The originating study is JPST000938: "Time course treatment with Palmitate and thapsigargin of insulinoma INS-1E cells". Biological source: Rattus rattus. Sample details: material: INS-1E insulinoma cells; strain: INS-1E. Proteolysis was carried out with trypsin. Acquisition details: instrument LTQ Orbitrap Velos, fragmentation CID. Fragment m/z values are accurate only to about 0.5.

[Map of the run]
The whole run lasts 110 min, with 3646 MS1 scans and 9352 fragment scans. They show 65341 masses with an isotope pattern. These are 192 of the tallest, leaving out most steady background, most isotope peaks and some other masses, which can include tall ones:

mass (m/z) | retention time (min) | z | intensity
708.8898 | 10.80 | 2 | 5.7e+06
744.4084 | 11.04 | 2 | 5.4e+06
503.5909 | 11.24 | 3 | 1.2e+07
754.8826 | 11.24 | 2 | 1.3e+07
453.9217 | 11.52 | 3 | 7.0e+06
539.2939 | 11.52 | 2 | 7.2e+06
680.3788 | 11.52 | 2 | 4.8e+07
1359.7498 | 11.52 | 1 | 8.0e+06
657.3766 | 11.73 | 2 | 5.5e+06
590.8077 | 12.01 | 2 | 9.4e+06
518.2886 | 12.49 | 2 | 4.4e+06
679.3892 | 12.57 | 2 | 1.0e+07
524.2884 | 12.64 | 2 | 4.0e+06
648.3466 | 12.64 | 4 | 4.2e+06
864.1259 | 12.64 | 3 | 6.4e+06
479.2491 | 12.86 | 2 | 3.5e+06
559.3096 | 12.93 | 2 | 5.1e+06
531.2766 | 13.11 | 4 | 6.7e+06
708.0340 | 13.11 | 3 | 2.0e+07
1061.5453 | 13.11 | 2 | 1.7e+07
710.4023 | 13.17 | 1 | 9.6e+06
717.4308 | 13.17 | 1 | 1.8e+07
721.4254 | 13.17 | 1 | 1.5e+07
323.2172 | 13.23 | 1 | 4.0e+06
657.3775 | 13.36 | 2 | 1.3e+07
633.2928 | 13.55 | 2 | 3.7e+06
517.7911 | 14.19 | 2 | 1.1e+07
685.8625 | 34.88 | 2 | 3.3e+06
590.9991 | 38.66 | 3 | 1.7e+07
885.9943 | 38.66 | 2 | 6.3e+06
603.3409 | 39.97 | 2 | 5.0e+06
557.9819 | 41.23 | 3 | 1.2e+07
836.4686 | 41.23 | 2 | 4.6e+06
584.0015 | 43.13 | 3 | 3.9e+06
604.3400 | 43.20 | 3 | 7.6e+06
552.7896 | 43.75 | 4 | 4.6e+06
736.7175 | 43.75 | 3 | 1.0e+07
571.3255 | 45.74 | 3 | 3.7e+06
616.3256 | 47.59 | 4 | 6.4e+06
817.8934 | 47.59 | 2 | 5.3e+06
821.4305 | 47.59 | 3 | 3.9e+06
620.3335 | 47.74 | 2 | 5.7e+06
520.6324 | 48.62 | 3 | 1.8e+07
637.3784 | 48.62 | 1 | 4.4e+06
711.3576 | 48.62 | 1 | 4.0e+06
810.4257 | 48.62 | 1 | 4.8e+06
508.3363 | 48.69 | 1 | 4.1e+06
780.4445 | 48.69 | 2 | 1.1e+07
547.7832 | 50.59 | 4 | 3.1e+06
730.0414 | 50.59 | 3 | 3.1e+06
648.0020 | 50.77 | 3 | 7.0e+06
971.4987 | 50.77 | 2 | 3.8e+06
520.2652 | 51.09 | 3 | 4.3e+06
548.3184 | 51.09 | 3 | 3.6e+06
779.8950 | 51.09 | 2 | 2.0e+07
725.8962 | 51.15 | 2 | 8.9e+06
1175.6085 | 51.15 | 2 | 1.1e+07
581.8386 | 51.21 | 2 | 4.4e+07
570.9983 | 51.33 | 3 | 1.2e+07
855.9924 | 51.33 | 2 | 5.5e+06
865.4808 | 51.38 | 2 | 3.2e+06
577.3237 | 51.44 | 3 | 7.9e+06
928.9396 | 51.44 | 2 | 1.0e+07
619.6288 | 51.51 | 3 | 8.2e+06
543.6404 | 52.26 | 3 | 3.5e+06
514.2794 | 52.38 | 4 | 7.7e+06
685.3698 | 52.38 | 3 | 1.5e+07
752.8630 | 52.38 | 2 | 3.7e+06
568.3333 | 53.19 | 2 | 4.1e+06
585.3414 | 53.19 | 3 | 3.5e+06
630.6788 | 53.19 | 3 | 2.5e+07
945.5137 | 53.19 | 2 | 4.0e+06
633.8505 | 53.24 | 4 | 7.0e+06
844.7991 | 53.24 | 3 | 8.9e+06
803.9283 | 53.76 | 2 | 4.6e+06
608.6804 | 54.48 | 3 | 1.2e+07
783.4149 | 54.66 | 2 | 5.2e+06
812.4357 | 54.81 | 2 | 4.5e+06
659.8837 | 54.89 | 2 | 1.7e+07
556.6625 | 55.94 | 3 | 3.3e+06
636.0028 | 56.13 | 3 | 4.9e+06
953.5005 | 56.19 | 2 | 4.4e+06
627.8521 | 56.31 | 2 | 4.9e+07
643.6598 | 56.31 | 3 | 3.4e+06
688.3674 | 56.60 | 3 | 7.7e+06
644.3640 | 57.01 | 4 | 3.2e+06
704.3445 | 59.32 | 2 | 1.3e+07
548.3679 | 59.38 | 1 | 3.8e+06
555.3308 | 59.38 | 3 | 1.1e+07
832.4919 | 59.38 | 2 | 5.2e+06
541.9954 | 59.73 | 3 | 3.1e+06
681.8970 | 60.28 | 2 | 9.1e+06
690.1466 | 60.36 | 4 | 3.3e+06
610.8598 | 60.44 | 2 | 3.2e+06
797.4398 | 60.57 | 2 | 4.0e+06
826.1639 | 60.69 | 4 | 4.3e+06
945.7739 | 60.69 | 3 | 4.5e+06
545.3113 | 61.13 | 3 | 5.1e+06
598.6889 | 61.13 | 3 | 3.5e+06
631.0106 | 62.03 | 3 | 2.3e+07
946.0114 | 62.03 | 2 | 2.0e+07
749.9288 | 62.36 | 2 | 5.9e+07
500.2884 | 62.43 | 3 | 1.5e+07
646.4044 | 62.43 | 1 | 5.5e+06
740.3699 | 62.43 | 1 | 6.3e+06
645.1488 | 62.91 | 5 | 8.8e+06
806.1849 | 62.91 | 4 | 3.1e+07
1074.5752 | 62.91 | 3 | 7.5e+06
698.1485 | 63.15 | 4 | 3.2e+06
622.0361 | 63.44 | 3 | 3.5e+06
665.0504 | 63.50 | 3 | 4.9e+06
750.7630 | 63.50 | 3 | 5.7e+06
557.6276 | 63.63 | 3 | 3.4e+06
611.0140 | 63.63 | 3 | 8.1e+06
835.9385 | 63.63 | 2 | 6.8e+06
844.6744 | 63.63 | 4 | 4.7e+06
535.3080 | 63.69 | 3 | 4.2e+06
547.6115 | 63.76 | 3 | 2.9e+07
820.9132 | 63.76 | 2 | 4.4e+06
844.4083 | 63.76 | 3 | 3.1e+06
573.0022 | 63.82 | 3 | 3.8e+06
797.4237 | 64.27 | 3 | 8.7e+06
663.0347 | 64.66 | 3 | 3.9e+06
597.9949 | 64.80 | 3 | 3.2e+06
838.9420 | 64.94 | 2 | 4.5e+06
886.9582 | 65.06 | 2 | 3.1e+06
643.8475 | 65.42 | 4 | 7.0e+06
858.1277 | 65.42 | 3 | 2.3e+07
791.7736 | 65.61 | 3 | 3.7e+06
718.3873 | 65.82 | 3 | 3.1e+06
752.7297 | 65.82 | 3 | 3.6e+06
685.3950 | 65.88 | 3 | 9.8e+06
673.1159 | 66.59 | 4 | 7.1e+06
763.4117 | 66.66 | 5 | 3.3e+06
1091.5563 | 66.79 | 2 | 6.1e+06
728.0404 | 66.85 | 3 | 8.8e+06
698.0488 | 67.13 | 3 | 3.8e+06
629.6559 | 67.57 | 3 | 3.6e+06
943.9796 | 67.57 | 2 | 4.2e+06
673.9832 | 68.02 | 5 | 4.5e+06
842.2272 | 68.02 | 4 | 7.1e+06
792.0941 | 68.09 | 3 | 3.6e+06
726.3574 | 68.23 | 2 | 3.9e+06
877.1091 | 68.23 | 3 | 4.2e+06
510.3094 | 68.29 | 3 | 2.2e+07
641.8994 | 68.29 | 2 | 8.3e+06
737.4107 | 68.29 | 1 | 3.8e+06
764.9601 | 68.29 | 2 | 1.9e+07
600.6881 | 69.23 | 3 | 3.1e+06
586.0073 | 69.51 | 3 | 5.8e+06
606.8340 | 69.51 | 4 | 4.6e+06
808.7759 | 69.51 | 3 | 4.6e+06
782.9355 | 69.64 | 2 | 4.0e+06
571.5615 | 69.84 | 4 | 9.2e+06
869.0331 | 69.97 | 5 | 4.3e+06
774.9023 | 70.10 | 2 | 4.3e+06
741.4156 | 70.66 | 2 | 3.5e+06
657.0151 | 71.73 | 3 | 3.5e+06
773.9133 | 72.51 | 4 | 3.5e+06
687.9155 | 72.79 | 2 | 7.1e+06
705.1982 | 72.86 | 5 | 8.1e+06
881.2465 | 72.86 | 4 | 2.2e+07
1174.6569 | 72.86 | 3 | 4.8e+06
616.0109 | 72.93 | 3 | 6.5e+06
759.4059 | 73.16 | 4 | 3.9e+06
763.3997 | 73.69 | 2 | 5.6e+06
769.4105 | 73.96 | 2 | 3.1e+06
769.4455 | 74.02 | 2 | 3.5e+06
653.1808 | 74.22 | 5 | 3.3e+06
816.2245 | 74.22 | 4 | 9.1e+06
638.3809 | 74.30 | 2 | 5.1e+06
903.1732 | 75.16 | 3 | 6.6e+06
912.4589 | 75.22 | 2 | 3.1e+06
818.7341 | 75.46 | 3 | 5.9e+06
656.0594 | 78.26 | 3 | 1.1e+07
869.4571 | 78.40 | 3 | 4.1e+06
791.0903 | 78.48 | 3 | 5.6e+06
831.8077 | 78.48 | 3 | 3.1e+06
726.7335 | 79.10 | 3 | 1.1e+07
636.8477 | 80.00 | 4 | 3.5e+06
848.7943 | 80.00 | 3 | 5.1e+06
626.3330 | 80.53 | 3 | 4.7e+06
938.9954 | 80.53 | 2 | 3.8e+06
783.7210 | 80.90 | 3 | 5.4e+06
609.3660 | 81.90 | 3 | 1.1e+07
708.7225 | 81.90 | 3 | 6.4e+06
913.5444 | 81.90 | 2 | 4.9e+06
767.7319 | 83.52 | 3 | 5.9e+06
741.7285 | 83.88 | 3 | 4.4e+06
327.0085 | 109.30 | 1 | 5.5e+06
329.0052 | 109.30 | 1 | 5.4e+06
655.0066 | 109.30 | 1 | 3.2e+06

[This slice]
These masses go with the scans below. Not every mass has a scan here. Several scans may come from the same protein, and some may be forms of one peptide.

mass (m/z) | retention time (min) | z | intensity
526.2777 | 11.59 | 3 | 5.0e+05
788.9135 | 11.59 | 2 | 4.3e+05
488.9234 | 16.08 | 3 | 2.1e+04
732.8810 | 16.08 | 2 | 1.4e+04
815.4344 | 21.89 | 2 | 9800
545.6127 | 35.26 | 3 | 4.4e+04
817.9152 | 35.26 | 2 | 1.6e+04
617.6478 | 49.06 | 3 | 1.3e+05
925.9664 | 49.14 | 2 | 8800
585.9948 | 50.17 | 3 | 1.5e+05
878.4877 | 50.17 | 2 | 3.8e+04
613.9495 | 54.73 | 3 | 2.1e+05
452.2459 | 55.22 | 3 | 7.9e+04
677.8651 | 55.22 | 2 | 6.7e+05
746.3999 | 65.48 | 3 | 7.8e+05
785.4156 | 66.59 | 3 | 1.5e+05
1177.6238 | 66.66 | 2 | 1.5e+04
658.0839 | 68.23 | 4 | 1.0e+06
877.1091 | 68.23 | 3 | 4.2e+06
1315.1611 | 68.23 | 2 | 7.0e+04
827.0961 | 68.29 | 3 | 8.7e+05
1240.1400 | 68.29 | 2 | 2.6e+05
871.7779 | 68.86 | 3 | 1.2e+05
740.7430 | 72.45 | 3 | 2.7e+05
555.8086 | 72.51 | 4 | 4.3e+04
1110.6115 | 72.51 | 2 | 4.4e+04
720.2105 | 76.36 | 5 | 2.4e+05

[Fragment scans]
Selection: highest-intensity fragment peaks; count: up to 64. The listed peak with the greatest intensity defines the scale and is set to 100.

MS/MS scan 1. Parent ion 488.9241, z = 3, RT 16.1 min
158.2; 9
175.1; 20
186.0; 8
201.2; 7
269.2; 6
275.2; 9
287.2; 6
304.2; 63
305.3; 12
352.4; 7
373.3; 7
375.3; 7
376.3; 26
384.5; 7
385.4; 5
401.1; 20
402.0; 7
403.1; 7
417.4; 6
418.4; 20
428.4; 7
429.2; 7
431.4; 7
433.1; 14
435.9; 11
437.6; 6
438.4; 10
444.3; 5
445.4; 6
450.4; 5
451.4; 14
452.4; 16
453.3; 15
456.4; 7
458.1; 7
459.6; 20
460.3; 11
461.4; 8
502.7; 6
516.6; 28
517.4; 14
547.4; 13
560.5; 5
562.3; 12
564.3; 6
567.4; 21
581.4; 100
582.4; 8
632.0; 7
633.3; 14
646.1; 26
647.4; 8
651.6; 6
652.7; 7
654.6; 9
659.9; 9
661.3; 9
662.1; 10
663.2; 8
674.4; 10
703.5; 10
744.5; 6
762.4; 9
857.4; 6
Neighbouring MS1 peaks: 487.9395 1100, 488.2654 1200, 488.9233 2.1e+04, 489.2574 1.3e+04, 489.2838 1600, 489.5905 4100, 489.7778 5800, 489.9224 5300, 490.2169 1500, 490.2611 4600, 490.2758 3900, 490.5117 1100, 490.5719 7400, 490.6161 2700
Marked peaks: 175.1 [y1 +R], 304.2 [y2 +E], 433.1 [y3 +E], 562.3 [y4 +E], 633.3 [y5 +A], 762.4 [y6 +E], 459.6 [y7²⁺ +R], 418.4 [b1 +[+304.2054]-L], 547.4 [b2 +E], 703.5 [b3 +R], 352.4 [b3²⁺], 452.4 [b5²⁺ +EA], 581.4 [b7²⁺ +EE], 646.1 [b8²⁺ +E], 158.2 [y1-NH3], 287.2 [y2-NH3]
Candidate sequences:
* [+304.2054]-LEREAEEER	99%

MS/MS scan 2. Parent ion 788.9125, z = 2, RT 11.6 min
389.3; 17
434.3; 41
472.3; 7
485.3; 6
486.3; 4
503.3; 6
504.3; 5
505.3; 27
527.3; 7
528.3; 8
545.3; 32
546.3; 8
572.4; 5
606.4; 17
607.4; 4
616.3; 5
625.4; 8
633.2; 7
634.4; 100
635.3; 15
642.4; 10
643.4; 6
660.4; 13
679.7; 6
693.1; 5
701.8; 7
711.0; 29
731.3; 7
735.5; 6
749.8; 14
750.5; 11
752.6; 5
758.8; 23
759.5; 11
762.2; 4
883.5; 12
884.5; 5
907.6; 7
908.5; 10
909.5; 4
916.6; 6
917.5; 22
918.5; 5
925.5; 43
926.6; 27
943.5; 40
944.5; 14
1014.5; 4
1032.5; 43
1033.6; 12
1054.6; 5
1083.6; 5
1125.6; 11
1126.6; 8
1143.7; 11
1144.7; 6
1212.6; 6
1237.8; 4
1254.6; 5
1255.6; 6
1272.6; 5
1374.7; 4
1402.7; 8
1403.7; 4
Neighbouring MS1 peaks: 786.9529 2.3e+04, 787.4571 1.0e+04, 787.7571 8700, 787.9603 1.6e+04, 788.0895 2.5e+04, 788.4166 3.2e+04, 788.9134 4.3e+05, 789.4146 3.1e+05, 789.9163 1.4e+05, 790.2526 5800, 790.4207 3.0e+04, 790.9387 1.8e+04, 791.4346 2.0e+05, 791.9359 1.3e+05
Marked peaks: 389.3 [y3 +TIR], 545.3 [y4 +R], 660.4 [y5 +D], 943.5 [y8 +PGE], 472.3 [y8²⁺], 1143.7 [y10 +AE], 572.4 [y10²⁺], 434.3 [b1 +[+304.2054]-E], 505.3 [b2 +A], 634.4 [b3 +E], 917.5 [b6 +PGE], 1032.5 [b7 +D], 1402.7 [b10 +RTI], 527.3 [y4-H2O], 642.4 [y5-H2O], 925.5 [y8-H2O], 1054.6 [y9-H2O], 1125.6 [y10-H2O], 616.3 [b3-H2O], 1014.5 [b7-H2O], 1272.6 [b9-NH3], 606.4 [a3], 546.3 [y4+i], 635.3 [b3+i], 918.5 [b6+i], 944.5 [y8+i], 1033.6 [b7+i], 1144.7 [y10+i], 1403.7 [b10+i]
Candidate sequences:
* [+304.2054]-EAEPGEDRTIR	99%

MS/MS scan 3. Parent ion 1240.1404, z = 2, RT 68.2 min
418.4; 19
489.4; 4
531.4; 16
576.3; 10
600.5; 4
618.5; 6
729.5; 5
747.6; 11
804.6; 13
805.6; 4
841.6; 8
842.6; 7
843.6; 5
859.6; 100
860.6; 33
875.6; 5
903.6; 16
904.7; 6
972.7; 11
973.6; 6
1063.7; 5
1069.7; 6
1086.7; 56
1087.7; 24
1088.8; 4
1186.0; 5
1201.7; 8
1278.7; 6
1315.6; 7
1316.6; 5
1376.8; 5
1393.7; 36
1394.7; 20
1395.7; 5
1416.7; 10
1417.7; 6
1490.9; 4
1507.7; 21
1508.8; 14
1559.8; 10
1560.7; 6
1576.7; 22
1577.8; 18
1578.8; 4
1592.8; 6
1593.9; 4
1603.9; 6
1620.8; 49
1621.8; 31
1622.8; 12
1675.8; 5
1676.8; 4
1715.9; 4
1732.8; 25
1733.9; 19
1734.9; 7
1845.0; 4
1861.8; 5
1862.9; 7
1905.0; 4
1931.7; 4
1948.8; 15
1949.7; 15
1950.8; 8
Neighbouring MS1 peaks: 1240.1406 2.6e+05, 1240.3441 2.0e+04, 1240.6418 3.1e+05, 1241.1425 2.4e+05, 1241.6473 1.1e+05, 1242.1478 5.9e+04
Marked peaks: 489.4 [y4], 576.3 [y5 +S], 859.6 [y8 +PSV], 972.7 [y9 +I], 1086.7 [y10 +N], 1201.7 [y11 +D], 1315.6 [y12 +N], 1416.7 [y13 +T], 1576.7 [y14 +C[+57.0215]], 1675.8 [y15 +V], 1732.8 [y16 +G], 1861.8 [y17 +E], 1948.8 [y18 +S], 418.4 [b1 +[+304.2054]-L], 531.4 [b2 +L], 618.5 [b3 +S], 747.6 [b4 +E], 804.6 [b5 +G], 903.6 [b6 +V], 1063.7 [b7 +C[+57.0215]], 1278.7 [b9 +TN], 1393.7 [b10 +D], 1507.7 [b11 +N], 1620.8 [b12 +I], 841.6 [y8-H2O], 1069.7 [y10-NH3], 1559.8 [y14-NH3], 1715.9 [y16-NH3], 600.5 [b3-H2O], 729.5 [b4-H2O], 1376.8 [b10-NH3], 1490.9 [b11-NH3], 1603.9 [b12-NH3], 875.6 [a6], 1592.8 [a12], 805.6 [b5+i], 860.6 [y8+i], 904.7 [b6+i], 973.6 [y9+i], 1087.7 [y10+i], 1316.6 [y12+i], 1394.7 [b10+i], 1417.7 [y13+i], 1508.8 [b11+i], 1560.7 [y14-NH3+i], 1577.8 [y14+i], 1621.8 [b12+i], 1676.8 [y15+i], 1733.9 [y16+i], 1862.9 [y17+i], 1949.7 [y18+i]
Candidate sequences:
* [+304.2054]-LLSEGVC[+57.0215]TNDNIPSVSSINR	99%

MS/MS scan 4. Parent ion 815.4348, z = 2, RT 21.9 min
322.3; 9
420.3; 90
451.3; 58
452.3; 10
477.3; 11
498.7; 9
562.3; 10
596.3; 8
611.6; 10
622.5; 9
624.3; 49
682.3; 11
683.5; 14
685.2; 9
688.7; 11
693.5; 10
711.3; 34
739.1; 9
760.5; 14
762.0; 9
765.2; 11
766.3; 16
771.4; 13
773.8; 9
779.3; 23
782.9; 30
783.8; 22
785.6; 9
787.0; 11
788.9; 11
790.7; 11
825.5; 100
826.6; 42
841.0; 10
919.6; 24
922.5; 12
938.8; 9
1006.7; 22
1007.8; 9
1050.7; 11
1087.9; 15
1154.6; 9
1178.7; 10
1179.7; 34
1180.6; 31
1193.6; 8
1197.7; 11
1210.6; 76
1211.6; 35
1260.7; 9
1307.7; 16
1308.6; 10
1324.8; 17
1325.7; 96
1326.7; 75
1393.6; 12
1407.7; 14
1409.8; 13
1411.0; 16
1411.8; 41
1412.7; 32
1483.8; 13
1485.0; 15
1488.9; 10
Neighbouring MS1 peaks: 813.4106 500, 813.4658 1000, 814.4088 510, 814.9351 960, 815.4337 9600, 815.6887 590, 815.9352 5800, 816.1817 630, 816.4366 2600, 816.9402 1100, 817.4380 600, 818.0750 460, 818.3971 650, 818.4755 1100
Marked peaks: 451.3 [y1 +K[+304.2054]], 919.6 [y5], 1210.6 [y8 +GFS], 420.3 [b1 +[+304.2054]-D], 477.3 [b2 +G], 624.3 [b3 +F], 711.3 [b4 +S], 825.5 [b5 +N], 922.5 [b6 +P], 1050.7 [b7 +Q], 1179.7 [b8 +E], 562.3 [y2-H2O], 693.5 [b4-H2O], 596.3 [a3], 452.3 [y1+i], 826.6 [b5+i], 1180.6 [b8+i], 1211.6 [y8+i]
Candidate sequences:
* [+304.2054]-DGFSNPQEK[+304.2054]	99%

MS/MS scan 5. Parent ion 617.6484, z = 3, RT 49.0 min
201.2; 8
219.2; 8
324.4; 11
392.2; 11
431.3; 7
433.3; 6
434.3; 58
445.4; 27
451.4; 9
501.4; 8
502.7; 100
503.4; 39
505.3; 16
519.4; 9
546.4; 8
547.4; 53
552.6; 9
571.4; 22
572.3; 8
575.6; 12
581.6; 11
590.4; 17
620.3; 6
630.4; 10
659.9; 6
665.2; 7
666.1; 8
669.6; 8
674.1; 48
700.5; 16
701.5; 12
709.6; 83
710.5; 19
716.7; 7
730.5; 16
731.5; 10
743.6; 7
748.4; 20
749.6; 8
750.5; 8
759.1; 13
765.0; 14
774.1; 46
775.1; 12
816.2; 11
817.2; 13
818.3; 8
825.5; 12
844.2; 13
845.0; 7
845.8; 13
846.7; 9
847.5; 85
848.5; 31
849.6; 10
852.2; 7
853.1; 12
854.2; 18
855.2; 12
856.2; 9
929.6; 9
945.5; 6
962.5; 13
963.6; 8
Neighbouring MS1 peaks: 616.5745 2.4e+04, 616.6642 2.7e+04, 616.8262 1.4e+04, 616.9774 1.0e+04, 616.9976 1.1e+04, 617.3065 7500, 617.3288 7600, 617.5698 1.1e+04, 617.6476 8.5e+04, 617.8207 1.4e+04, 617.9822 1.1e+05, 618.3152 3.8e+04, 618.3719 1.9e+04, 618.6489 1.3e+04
Marked peaks: 392.2 [y3 +GC[+57.0215]R], 505.3 [y4 +L], 748.4 [y6 +EN], 847.5 [y7 +V], 962.5 [y8 +D], 546.4 [y9²⁺ +E], 709.6 [y12²⁺ +GRL], 434.3 [b1 +[+304.2054]-E], 324.4 [b3²⁺ +GR], 445.4 [b5²⁺ +LE], 502.7 [b6²⁺ +D], 552.6 [b7²⁺ +V], 674.1 [b9²⁺ +EN], 730.5 [b10²⁺ +L], 759.1 [b11²⁺ +G], 945.5 [y8-NH3], 630.4 [b3-NH3], 743.6 [b4-NH3], 749.6 [y6+i], 848.5 [y7+i], 963.6 [y8+i]
Candidate sequences:
* [+304.2054]-EGRLEDVENLGC[+57.0215]R	99%

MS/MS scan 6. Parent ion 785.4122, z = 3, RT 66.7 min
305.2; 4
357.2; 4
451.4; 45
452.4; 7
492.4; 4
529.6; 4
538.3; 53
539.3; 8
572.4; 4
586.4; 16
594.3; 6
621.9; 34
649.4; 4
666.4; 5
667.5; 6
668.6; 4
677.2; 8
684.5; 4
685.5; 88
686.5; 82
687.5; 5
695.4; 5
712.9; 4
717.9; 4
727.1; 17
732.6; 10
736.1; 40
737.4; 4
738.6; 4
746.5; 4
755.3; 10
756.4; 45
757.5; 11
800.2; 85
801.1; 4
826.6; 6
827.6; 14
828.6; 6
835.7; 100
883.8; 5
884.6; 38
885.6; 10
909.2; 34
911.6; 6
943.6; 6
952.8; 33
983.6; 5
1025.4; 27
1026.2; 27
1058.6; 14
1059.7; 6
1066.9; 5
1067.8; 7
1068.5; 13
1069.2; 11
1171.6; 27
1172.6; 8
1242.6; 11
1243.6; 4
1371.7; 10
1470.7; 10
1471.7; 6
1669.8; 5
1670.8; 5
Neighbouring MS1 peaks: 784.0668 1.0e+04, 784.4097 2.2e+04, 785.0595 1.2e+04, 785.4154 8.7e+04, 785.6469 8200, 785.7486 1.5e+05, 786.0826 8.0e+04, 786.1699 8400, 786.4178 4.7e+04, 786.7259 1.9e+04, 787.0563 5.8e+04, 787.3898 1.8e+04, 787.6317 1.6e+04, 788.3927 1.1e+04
Marked peaks: 451.4 [y1 +K[+304.2054]], 538.3 [y2 +S], 685.5 [y3 +F], 756.4 [y4 +A], 827.6 [y5 +A], 884.6 [y6 +G], 983.6 [y7 +V], 492.4 [y7²⁺], 594.3 [b3 +[+304.2054]-STT], 695.4 [b4 +T], 911.6 [b6 +TD], 1058.6 [b7 +M[+15.9949]], 1171.6 [b8 +I], 586.4 [b8²⁺], 1242.6 [b9 +A], 621.9 [b9²⁺], 1371.7 [b10 +E], 1470.7 [b11 +V], 736.1 [b11²⁺], 800.2 [b13²⁺ +GA], 1669.8 [b14 +A], 835.7 [b14²⁺], 909.2 [b15²⁺ +F], 952.8 [b16²⁺ +S], 727.1 [b11-H2O²⁺], 755.3 [b12-H2O²⁺], 826.6 [b14-H2O²⁺], 943.6 [b16-H2O²⁺], 452.4 [y1+i], 539.3 [y2+i], 757.5 [y4+i], 828.6 [y5+i], 885.6 [y6+i], 1059.7 [b7+i], 1172.6 [b8+i], 1243.6 [b9+i], 1471.7 [b11+i], 1670.8 [b14+i]
Candidate sequences:
* [+304.2054]-STTTTDM[+15.9949]IAEVGAAFSK[+304.2054]	99%

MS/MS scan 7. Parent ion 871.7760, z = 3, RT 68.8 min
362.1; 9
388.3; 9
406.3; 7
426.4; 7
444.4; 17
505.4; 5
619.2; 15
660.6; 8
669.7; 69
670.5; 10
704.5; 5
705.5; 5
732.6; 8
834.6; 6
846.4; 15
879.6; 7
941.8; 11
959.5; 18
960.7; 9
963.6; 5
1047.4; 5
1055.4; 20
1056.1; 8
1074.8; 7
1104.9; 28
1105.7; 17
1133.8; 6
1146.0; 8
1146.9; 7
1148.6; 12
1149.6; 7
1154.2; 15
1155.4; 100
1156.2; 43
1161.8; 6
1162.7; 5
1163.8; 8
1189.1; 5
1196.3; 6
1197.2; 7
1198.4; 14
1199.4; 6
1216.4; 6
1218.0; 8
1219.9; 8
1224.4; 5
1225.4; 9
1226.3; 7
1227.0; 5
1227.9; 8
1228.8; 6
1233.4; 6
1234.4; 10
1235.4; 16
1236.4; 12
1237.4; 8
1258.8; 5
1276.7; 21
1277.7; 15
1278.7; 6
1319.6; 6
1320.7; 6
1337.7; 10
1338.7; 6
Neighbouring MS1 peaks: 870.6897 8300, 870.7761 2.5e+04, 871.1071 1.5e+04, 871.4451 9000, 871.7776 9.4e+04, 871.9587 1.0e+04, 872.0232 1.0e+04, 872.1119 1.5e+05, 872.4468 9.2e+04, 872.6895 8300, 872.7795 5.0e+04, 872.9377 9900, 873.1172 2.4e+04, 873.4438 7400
Marked peaks: 444.4 [y3 +RLR], 1337.7 [y11], 669.7 [y11²⁺], 941.8 [y15²⁺], 1055.4 [y17²⁺ +NL], 1104.9 [y18²⁺ +V], 406.3 [b1 +[+304.2054]-T], 505.4 [b2 +V], 732.6 [b4 +NL], 846.4 [b5 +N], 959.5 [b6 +L], 1161.8 [b7 +W[+15.9949]], 1276.7 [b8 +D], 1163.8 [b17²⁺], 1319.6 [y11-H2O], 619.2 [b3 or y10²⁺], 1162.7 [b7+i], 1277.7 [b8+i], 1338.7 [y11+i]
Candidate sequences:
* [+304.2054]-TVNLNLW[+15.9949]DTAGQEEYDRLR	75%

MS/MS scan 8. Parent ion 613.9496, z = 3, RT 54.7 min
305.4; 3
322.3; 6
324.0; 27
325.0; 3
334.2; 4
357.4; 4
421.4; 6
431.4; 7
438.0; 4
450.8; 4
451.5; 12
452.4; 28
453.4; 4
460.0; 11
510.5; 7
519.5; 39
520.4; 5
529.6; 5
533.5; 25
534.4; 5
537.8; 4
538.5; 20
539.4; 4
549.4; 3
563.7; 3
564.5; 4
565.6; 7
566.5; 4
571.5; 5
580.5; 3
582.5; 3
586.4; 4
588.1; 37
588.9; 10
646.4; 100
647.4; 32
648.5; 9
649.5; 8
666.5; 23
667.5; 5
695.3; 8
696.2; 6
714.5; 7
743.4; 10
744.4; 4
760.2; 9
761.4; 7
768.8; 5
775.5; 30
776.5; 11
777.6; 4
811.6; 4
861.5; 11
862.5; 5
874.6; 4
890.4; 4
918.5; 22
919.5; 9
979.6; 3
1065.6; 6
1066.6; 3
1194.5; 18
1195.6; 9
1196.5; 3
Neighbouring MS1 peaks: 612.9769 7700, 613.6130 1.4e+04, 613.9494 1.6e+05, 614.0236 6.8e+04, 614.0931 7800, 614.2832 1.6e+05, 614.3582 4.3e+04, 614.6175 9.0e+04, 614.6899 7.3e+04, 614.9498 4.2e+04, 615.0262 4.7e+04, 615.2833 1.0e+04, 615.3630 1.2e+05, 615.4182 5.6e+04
Marked peaks: 322.3 [y2 +M[+15.9949]R], 421.4 [y3 +V], 549.4 [y4 +Q], 646.4 [y5 +P], 324.0 [y5²⁺], 775.5 [y6 +E], 979.6 [y8 +GF], 861.5 [b4], 918.5 [b5 +G], 460.0 [b5²⁺], 1065.6 [b6 +F], 533.5 [b6²⁺], 1194.5 [b7 +E], 760.2 [b10²⁺ +PQV], 647.4 [y5+i], 776.5 [y6+i], 862.5 [b4+i], 919.5 [b5+i], 1066.6 [b6+i], 1195.6 [b7+i]
Candidate sequences:
* [+304.2054]-MFDM[+31.9898]GFEPQVM[+15.9949]R	45%
* [+304.2054]-M[+31.9898]FDMGFEPQVM[+15.9949]R	45%
Too few site-determining ions to place the modification firmly.

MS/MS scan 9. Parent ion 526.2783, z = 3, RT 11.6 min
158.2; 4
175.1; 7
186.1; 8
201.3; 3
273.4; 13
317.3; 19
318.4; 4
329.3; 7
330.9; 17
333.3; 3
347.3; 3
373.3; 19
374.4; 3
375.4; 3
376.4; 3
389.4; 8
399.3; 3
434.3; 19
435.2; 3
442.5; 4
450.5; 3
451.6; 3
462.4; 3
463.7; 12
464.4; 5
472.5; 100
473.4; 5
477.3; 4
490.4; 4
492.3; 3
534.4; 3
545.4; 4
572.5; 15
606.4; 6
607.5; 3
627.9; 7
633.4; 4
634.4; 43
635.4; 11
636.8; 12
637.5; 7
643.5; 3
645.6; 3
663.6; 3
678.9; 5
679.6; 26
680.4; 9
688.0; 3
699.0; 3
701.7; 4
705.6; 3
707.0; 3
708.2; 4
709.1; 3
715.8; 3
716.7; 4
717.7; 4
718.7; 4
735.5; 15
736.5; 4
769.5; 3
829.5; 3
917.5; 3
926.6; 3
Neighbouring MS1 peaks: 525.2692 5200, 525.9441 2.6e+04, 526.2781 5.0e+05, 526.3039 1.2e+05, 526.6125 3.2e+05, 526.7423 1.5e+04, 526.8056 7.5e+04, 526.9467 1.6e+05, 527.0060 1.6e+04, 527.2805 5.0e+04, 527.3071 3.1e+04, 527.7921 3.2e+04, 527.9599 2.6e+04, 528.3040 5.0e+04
The same neutral mass as scan 2, at another charge and at about the same time. Shared peaks include scan 2's b1, b3, b6, y3, y4, y8²⁺ and y10²⁺.
Marked peaks: 175.1 [y1 +R], 389.4 [y3 +TI], 545.4 [y4 +R], 273.4 [y4²⁺], 330.9 [y5²⁺ +D], 472.5 [y8²⁺ +PGE], 572.5 [y10²⁺ +AE], 434.3 [b1 +[+304.2054]-E], 634.4 [b3 +AE], 917.5 [b6 +PGE], 477.3 [a2], 606.4 [a3], 463.7 [y8-H2O²⁺ or y8-NH3²⁺], 636.8 [b9-H2O²⁺ or b9-NH3²⁺], 435.2 [b1+i], 635.4 [b3+i]
Candidate sequences:
* [+304.2054]-EAEPGEDRTIR	99%

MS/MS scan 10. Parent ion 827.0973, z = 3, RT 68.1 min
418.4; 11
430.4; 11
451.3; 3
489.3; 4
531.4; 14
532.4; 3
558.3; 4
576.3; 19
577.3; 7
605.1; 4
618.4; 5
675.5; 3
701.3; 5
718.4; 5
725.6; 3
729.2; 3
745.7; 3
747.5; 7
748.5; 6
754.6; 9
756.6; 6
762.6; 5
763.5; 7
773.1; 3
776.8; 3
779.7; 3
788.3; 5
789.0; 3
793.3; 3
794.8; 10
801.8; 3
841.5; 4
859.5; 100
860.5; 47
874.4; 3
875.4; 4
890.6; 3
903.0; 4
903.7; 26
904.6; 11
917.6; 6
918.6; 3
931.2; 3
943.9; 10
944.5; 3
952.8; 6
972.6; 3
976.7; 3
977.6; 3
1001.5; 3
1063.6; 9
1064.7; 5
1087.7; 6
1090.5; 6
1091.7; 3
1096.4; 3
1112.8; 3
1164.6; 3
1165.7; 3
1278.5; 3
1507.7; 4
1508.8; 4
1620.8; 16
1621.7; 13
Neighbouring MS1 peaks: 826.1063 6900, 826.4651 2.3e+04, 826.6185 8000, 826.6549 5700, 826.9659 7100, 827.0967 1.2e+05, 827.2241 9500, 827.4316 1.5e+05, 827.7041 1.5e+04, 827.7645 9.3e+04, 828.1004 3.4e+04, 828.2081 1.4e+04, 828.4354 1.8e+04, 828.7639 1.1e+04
The same neutral mass as scan 3, at another charge and at about the same time. Shared peaks include that scan's b6, b7, b11, b12, y4, y5, y8 and y9.
Marked peaks: 489.3 [y4], 576.3 [y5 +S], 675.5 [y6 +V], 762.6 [y7 +S], 859.5 [y8 +P], 430.4 [y8²⁺], 972.6 [y9 +I], 789.0 [y14²⁺], 418.4 [b1 +[+304.2054]-L], 531.4 [b2 +L], 618.4 [b3 +S], 747.5 [b4 +E], 903.7 [b6 +GV], 1063.6 [b7 +C[+57.0215]], 1164.6 [b8 +T], 1507.7 [b11 +NDN], 754.6 [b11²⁺], 1620.8 [b12 +I], 903.0 [b14²⁺ +PS], 558.3 [y5-H2O], 841.5 [y8-H2O], 943.9 [b15-H2O²⁺], 532.4 [b2+i], 577.3 [y5+i], 860.5 [y8+i], 904.6 [b6+i], 1064.7 [b7+i], 1508.8 [b11+i], 1621.7 [b12+i]
Candidate sequences:
* [+304.2054]-LLSEGVC[+57.0215]TNDNIPSVSSINR	99%

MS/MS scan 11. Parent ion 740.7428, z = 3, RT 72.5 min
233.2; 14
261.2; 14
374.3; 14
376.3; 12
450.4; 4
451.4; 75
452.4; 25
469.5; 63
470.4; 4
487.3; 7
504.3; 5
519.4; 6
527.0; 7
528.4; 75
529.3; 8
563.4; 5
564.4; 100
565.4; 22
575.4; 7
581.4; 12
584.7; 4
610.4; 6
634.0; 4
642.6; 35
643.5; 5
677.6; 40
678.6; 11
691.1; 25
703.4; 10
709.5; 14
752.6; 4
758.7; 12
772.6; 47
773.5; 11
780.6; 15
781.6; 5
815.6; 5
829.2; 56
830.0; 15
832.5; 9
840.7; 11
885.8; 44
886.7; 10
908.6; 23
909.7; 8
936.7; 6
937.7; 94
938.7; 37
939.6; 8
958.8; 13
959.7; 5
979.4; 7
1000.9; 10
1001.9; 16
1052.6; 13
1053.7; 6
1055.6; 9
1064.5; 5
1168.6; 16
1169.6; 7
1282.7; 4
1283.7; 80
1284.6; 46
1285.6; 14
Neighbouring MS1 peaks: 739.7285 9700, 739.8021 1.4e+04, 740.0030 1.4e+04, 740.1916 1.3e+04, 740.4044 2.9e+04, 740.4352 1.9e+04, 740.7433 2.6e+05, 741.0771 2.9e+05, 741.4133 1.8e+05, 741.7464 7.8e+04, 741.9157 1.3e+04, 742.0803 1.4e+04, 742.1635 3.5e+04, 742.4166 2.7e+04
Marked peaks: 451.4 [y1 +K[+304.2054]], 564.4 [y2 +I], 677.6 [y3 +L], 840.7 [y4 +Y], 937.7 [y5 +P], 469.5 [y5²⁺], 1052.6 [y6 +D], 527.0 [y6²⁺], 581.4 [b2 +[+304.2054]-FE], 709.5 [b3 +Q], 780.6 [b4 +A], 908.6 [b5 +Q], 1055.6 [b6 +M[+15.9949]], 528.4 [b6²⁺], 1168.6 [b7 +L], 1283.7 [b8 +D], 642.6 [b8²⁺], 691.1 [b9²⁺ +P], 772.6 [b10²⁺ +Y], 829.2 [b11²⁺ +L], 885.8 [b12²⁺ +I], 563.4 [b2-H2O], 519.4 [b6-H2O²⁺], 752.6 [a4], 565.4 [y2+i], 678.6 [y3+i], 781.6 [b4+i], 909.7 [b5+i], 938.7 [y5+i], 1053.7 [y6+i], 1169.6 [b7+i], 1284.6 [b8+i]
Candidate sequences:
* [+304.2054]-FEQAQM[+15.9949]LDPYLIK[+304.2054]	99%

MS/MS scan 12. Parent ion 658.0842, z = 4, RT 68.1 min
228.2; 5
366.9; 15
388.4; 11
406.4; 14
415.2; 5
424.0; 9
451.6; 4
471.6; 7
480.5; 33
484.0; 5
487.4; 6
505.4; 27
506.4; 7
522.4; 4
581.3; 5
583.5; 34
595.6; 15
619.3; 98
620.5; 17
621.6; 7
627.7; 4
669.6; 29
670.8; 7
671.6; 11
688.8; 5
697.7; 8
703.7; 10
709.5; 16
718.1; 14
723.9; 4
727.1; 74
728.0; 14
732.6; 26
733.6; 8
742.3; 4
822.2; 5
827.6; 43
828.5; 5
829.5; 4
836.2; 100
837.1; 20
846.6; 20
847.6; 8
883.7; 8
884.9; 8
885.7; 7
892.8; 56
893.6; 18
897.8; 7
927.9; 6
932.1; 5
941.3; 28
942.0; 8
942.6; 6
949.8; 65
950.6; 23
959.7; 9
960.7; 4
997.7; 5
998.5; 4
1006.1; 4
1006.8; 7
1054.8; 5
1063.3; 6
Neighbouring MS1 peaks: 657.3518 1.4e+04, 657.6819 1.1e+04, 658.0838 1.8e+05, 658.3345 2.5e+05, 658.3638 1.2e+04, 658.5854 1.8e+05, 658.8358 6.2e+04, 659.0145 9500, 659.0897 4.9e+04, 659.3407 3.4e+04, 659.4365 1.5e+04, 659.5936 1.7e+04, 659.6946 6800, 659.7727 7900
Marked peaks: 583.5 [y9²⁺], 669.6 [y11²⁺ +TA], 727.1 [y12²⁺ +D], 836.2 [y13²⁺ +W[+31.9898]], 892.8 [y14²⁺ +L], 595.6 [y14³⁺], 949.8 [y15²⁺ +N], 1006.1 [y16²⁺ +L], 406.4 [b1 +[+304.2054]-T], 505.4 [b2 +V], 732.6 [b4 +NL], 366.9 [b4²⁺], 846.6 [b5 +N], 424.0 [b5²⁺], 959.7 [b6 +L], 480.5 [b6²⁺], 697.7 [b9²⁺ +W[+31.9898]DT], 487.4 [b2-H2O], 942.6 [b6-NH3], 723.9 [b10-H2O²⁺], 506.4 [b2+i], 733.6 [b4+i], 847.6 [b5+i], 960.7 [b6+i]
Candidate sequences:
* [+304.2054]-TVNLNLW[+31.9898]DTAGQEEYDRLR	90%

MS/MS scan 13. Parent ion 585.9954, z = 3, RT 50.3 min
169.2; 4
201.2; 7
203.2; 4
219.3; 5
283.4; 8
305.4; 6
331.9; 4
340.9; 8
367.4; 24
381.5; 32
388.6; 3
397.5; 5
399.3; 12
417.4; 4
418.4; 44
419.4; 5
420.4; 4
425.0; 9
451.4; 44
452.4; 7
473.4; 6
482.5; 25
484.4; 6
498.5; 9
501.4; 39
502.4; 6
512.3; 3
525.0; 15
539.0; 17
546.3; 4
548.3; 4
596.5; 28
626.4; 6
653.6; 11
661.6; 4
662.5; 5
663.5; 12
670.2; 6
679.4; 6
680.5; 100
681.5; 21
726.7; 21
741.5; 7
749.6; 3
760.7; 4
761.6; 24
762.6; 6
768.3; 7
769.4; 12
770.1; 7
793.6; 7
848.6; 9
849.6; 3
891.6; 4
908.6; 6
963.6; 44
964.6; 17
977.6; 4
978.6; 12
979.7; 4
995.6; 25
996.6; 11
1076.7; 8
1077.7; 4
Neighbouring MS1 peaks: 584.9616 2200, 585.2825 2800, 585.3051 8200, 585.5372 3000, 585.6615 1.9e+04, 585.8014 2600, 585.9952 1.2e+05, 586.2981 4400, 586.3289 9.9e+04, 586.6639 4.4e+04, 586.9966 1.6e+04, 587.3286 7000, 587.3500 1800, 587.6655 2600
Marked peaks: 451.4 [y1 +K[+304.2054]], 680.5 [y3 +ND], 340.9 [y3²⁺], 793.6 [y4 +I], 397.5 [y4²⁺], 908.6 [y5 +D], 995.6 [y6 +S], 498.5 [y6²⁺], 596.5 [y8²⁺ +PV], 670.2 [y9²⁺ +M[+15.9949]], 418.4 [b1 +[+304.2054]-L], 761.6 [b4 +M[+15.9949]PV], 381.5 [b4²⁺], 848.6 [b5 +S], 425.0 [b5²⁺], 963.6 [b6 +D], 482.5 [b6²⁺], 1076.7 [b7 +I], 653.6 [b9²⁺ +ND], 663.5 [y3-NH3], 977.6 [y6-H2O], 978.6 [y6-NH3], 473.4 [b6-H2O²⁺], 539.0 [b7²⁺ or y7-H2O²⁺], 419.4 [b1+i], 452.4 [y1+i], 681.5 [y3+i], 762.6 [b4+i], 849.6 [b5+i], 964.6 [b6+i], 979.7 [y6-NH3+i], 996.6 [y6+i]
Candidate sequences:
* [+304.2054]-LM[+15.9949]PVSDINDK[+304.2054]	99%

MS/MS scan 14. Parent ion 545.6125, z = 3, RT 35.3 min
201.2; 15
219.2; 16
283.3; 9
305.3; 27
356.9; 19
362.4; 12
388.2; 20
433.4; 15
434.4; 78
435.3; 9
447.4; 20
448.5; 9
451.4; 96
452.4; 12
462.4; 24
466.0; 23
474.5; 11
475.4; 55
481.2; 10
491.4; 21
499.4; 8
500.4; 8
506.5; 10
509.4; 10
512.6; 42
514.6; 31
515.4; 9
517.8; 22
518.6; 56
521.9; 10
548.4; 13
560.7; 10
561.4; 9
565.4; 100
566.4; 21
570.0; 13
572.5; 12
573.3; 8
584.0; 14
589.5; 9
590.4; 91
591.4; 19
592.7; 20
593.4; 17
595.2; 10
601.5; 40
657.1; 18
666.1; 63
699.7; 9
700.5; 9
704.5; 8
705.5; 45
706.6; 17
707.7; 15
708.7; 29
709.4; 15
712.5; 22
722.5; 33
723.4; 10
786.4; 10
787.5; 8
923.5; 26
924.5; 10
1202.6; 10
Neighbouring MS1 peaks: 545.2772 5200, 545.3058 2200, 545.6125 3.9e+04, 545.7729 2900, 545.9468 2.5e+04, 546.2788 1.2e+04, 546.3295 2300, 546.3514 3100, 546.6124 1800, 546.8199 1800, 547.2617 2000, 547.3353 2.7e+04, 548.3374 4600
Marked peaks: 451.4 [y1 +K[+304.2054]], 565.4 [y2 +N], 283.3 [y2²⁺], 712.5 [y3 +M[+15.9949]], 356.9 [y3²⁺], 466.0 [y4²⁺ +W[+31.9898]], 601.5 [y7²⁺ +GVD], 434.4 [b1 +[+304.2054]-E], 491.4 [b2 +G], 590.4 [b3 +V], 705.5 [b4 +D], 923.5 [b5 +W[+31.9898]], 462.4 [b5²⁺], 433.4 [y1-H2O], 548.4 [y2-NH3], 584.0 [b7-H2O²⁺], 435.3 [b1+i], 452.4 [y1+i], 566.4 [y2+i], 591.4 [b3+i], 706.6 [b4+i], 924.5 [b5+i]
Candidate sequences:
* [+304.2054]-EGVDW[+31.9898]M[+15.9949]NK[+304.2054]	90%

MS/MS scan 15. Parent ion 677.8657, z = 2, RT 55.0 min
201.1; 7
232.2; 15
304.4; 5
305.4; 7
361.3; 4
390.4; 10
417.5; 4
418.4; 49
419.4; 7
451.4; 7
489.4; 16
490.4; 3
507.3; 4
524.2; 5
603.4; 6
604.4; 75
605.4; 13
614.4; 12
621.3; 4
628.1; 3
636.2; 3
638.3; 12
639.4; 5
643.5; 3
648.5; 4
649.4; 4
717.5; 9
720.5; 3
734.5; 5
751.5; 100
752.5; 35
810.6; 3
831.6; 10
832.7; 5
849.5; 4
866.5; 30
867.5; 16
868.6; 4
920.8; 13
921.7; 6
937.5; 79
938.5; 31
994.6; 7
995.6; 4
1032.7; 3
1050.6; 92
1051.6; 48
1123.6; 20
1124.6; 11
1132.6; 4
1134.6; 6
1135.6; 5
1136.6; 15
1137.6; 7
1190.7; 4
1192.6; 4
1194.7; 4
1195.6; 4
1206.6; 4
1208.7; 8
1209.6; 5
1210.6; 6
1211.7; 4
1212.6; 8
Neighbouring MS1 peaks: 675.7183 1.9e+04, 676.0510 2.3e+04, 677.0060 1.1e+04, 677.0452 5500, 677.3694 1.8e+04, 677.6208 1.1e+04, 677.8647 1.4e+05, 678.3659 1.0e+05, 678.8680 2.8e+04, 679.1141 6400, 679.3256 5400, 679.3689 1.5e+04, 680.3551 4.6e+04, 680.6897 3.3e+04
Marked peaks: 232.2 [y2 +GR], 361.3 [y3 +E], 524.2 [y4 +Y], 638.3 [y5 +N], 751.5 [y6 +I], 866.5 [y7 +D], 937.5 [y8 +A], 418.4 [b1 +[+304.2054]-L], 489.4 [b2 +A], 604.4 [b3 +D], 717.5 [b4 +I], 831.6 [b5 +N], 994.6 [b6 +Y], 1123.6 [b7 +E], 507.3 [y4-NH3], 621.3 [y5-NH3], 734.5 [y6-NH3], 849.5 [y7-NH3], 390.4 [a1], 419.4 [b1+i], 490.4 [b2+i], 605.4 [b3+i], 639.4 [y5+i], 752.5 [y6+i], 832.7 [b5+i], 867.5 [y7+i], 938.5 [y8+i], 995.6 [b6+i], 1124.6 [b7+i]
Candidate sequences:
* [+304.2054]-LADINYEGR	99%

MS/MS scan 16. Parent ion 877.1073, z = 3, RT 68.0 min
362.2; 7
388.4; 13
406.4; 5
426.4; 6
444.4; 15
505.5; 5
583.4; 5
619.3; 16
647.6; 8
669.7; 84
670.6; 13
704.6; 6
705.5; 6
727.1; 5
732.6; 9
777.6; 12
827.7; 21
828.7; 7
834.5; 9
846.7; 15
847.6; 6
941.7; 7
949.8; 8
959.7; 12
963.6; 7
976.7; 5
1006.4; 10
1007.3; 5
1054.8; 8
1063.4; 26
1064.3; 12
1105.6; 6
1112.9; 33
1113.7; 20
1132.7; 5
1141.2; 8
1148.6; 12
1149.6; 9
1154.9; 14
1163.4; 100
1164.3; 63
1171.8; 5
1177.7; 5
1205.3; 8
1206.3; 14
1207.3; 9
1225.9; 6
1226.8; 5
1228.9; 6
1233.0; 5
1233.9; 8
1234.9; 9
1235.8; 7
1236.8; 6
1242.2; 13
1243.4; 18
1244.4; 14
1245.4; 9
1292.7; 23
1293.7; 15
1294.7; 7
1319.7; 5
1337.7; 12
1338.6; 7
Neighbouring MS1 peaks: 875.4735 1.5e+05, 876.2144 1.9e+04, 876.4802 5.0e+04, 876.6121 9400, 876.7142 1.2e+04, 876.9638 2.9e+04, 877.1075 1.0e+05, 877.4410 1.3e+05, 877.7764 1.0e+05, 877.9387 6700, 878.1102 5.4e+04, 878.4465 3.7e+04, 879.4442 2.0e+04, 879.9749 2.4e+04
Same neutral mass as scan 12, in a different charge state and at about the same time. The peaks in common include that scan's b4, b5, b6, y9²⁺, y11²⁺, y12²⁺, y15²⁺ and y16²⁺.
Marked peaks: 444.4 [y3 +RLR], 583.4 [y9²⁺], 1337.7 [y11 +TA], 669.7 [y11²⁺], 727.1 [y12²⁺ +D], 949.8 [y15²⁺ +NLW[+31.9898]], 1006.4 [y16²⁺ +L], 1063.4 [y17²⁺ +N], 1112.9 [y18²⁺ +V], 406.4 [b1 +[+304.2054]-T], 505.5 [b2 +V], 732.6 [b4 +NL], 846.7 [b5 +N], 959.7 [b6 +L], 1177.7 [b7 +W[+31.9898]], 1292.7 [b8 +D], 1171.8 [b17²⁺], 834.5 [y6-NH3], 963.6 [y7-NH3], 1148.6 [y9-NH3], 1319.7 [y11-H2O], 619.3 [y10²⁺ or b3], 847.6 [b5+i], 1149.6 [y9-NH3+i], 1293.7 [b8+i], 1338.6 [y11+i]
Candidate sequences:
* [+304.2054]-TVNLNLW[+31.9898]DTAGQEEYDRLR	90%

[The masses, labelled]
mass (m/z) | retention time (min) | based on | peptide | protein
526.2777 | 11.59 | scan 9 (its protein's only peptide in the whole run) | [+304.2054]-EAEPGEDRTIR | Naa30 (rests on one peptide)
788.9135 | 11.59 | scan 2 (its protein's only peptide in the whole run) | [+304.2054]-EAEPGEDRTIR | Naa30 (rests on one peptide)
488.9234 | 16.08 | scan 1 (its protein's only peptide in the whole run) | [+304.2054]-LEREAEEER | Baz1b (rests on one peptide)
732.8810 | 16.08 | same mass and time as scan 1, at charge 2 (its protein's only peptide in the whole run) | [+304.2054]-LEREAEEER | Baz1b (rests on one peptide)
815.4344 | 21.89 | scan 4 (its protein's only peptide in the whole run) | [+304.2054]-DGFSNPQEK[+304.2054] | Znf467 (rests on one peptide)
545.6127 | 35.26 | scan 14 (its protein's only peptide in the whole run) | [+304.2054]-EGVDW[+31.9898]M[+15.9949]NK[+304.2054] | Ndufv1 (rests on one peptide)
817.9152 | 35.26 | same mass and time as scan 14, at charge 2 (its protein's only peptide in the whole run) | [+304.2054]-EGVDW[+31.9898]M[+15.9949]NK[+304.2054] | Ndufv1 (rests on one peptide)
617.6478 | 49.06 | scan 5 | [+304.2054]-EGRLEDVENLGC[+57.0215]R | Anapc7
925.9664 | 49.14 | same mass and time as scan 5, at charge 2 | [+304.2054]-EGRLEDVENLGC[+57.0215]R | Anapc7
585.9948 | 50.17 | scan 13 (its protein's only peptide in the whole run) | [+304.2054]-LM[+15.9949]PVSDINDK[+304.2054] | Ppat (rests on one peptide)
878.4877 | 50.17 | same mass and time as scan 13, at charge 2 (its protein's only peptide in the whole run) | [+304.2054]-LM[+15.9949]PVSDINDK[+304.2054] | Ppat (rests on one peptide)
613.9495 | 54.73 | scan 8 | [+304.2054]-MFDM[+31.9898]GFEPQVM[+15.9949]R (site uncertain) | Ddx46
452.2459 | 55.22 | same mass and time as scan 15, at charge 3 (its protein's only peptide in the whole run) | [+304.2054]-LADINYEGR | Nup98 (rests on one peptide)
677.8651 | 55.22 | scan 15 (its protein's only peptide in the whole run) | [+304.2054]-LADINYEGR | Nup98 (rests on one peptide)
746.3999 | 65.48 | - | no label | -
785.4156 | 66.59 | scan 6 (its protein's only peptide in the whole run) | [+304.2054]-STTTTDM[+15.9949]IAEVGAAFSK[+304.2054] | Naxd (rests on one peptide)
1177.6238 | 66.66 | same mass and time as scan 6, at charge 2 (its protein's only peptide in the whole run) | [+304.2054]-STTTTDM[+15.9949]IAEVGAAFSK[+304.2054] | Naxd (rests on one peptide)
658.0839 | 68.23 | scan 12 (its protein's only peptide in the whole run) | [+304.2054]-TVNLNLW[+31.9898]DTAGQEEYDRLR | Rhog (rests on one peptide)
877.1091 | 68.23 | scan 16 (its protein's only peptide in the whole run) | [+304.2054]-TVNLNLW[+31.9898]DTAGQEEYDRLR | Rhog (rests on one peptide)
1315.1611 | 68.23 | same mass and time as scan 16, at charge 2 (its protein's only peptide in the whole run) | [+304.2054]-TVNLNLW[+31.9898]DTAGQEEYDRLR | Rhog (rests on one peptide)
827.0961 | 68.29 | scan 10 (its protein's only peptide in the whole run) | [+304.2054]-LLSEGVC[+57.0215]TNDNIPSVSSINR | Pax6 (rests on one peptide)
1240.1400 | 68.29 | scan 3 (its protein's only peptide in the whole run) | [+304.2054]-LLSEGVC[+57.0215]TNDNIPSVSSINR | Pax6 (rests on one peptide)
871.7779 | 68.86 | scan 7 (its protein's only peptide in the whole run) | [+304.2054]-TVNLNLW[+15.9949]DTAGQEEYDRLR (uncertain) | Rhog, if the peptide is right (rests on one peptide)
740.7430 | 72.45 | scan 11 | [+304.2054]-FEQAQM[+15.9949]LDPYLIK[+304.2054] | Anapc7
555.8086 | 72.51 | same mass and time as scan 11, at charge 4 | [+304.2054]-FEQAQM[+15.9949]LDPYLIK[+304.2054] | Anapc7
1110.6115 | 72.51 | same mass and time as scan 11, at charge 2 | [+304.2054]-FEQAQM[+15.9949]LDPYLIK[+304.2054] | Anapc7
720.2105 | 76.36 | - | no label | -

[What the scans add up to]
- Scans 5 and 11: 2 peptides of Anaphase promoting complex subunit 7 (Anapc7, D3ZIT4, Rattus norvegicus). These scans cover residues 327-339 and 351-363 of its 632 residues.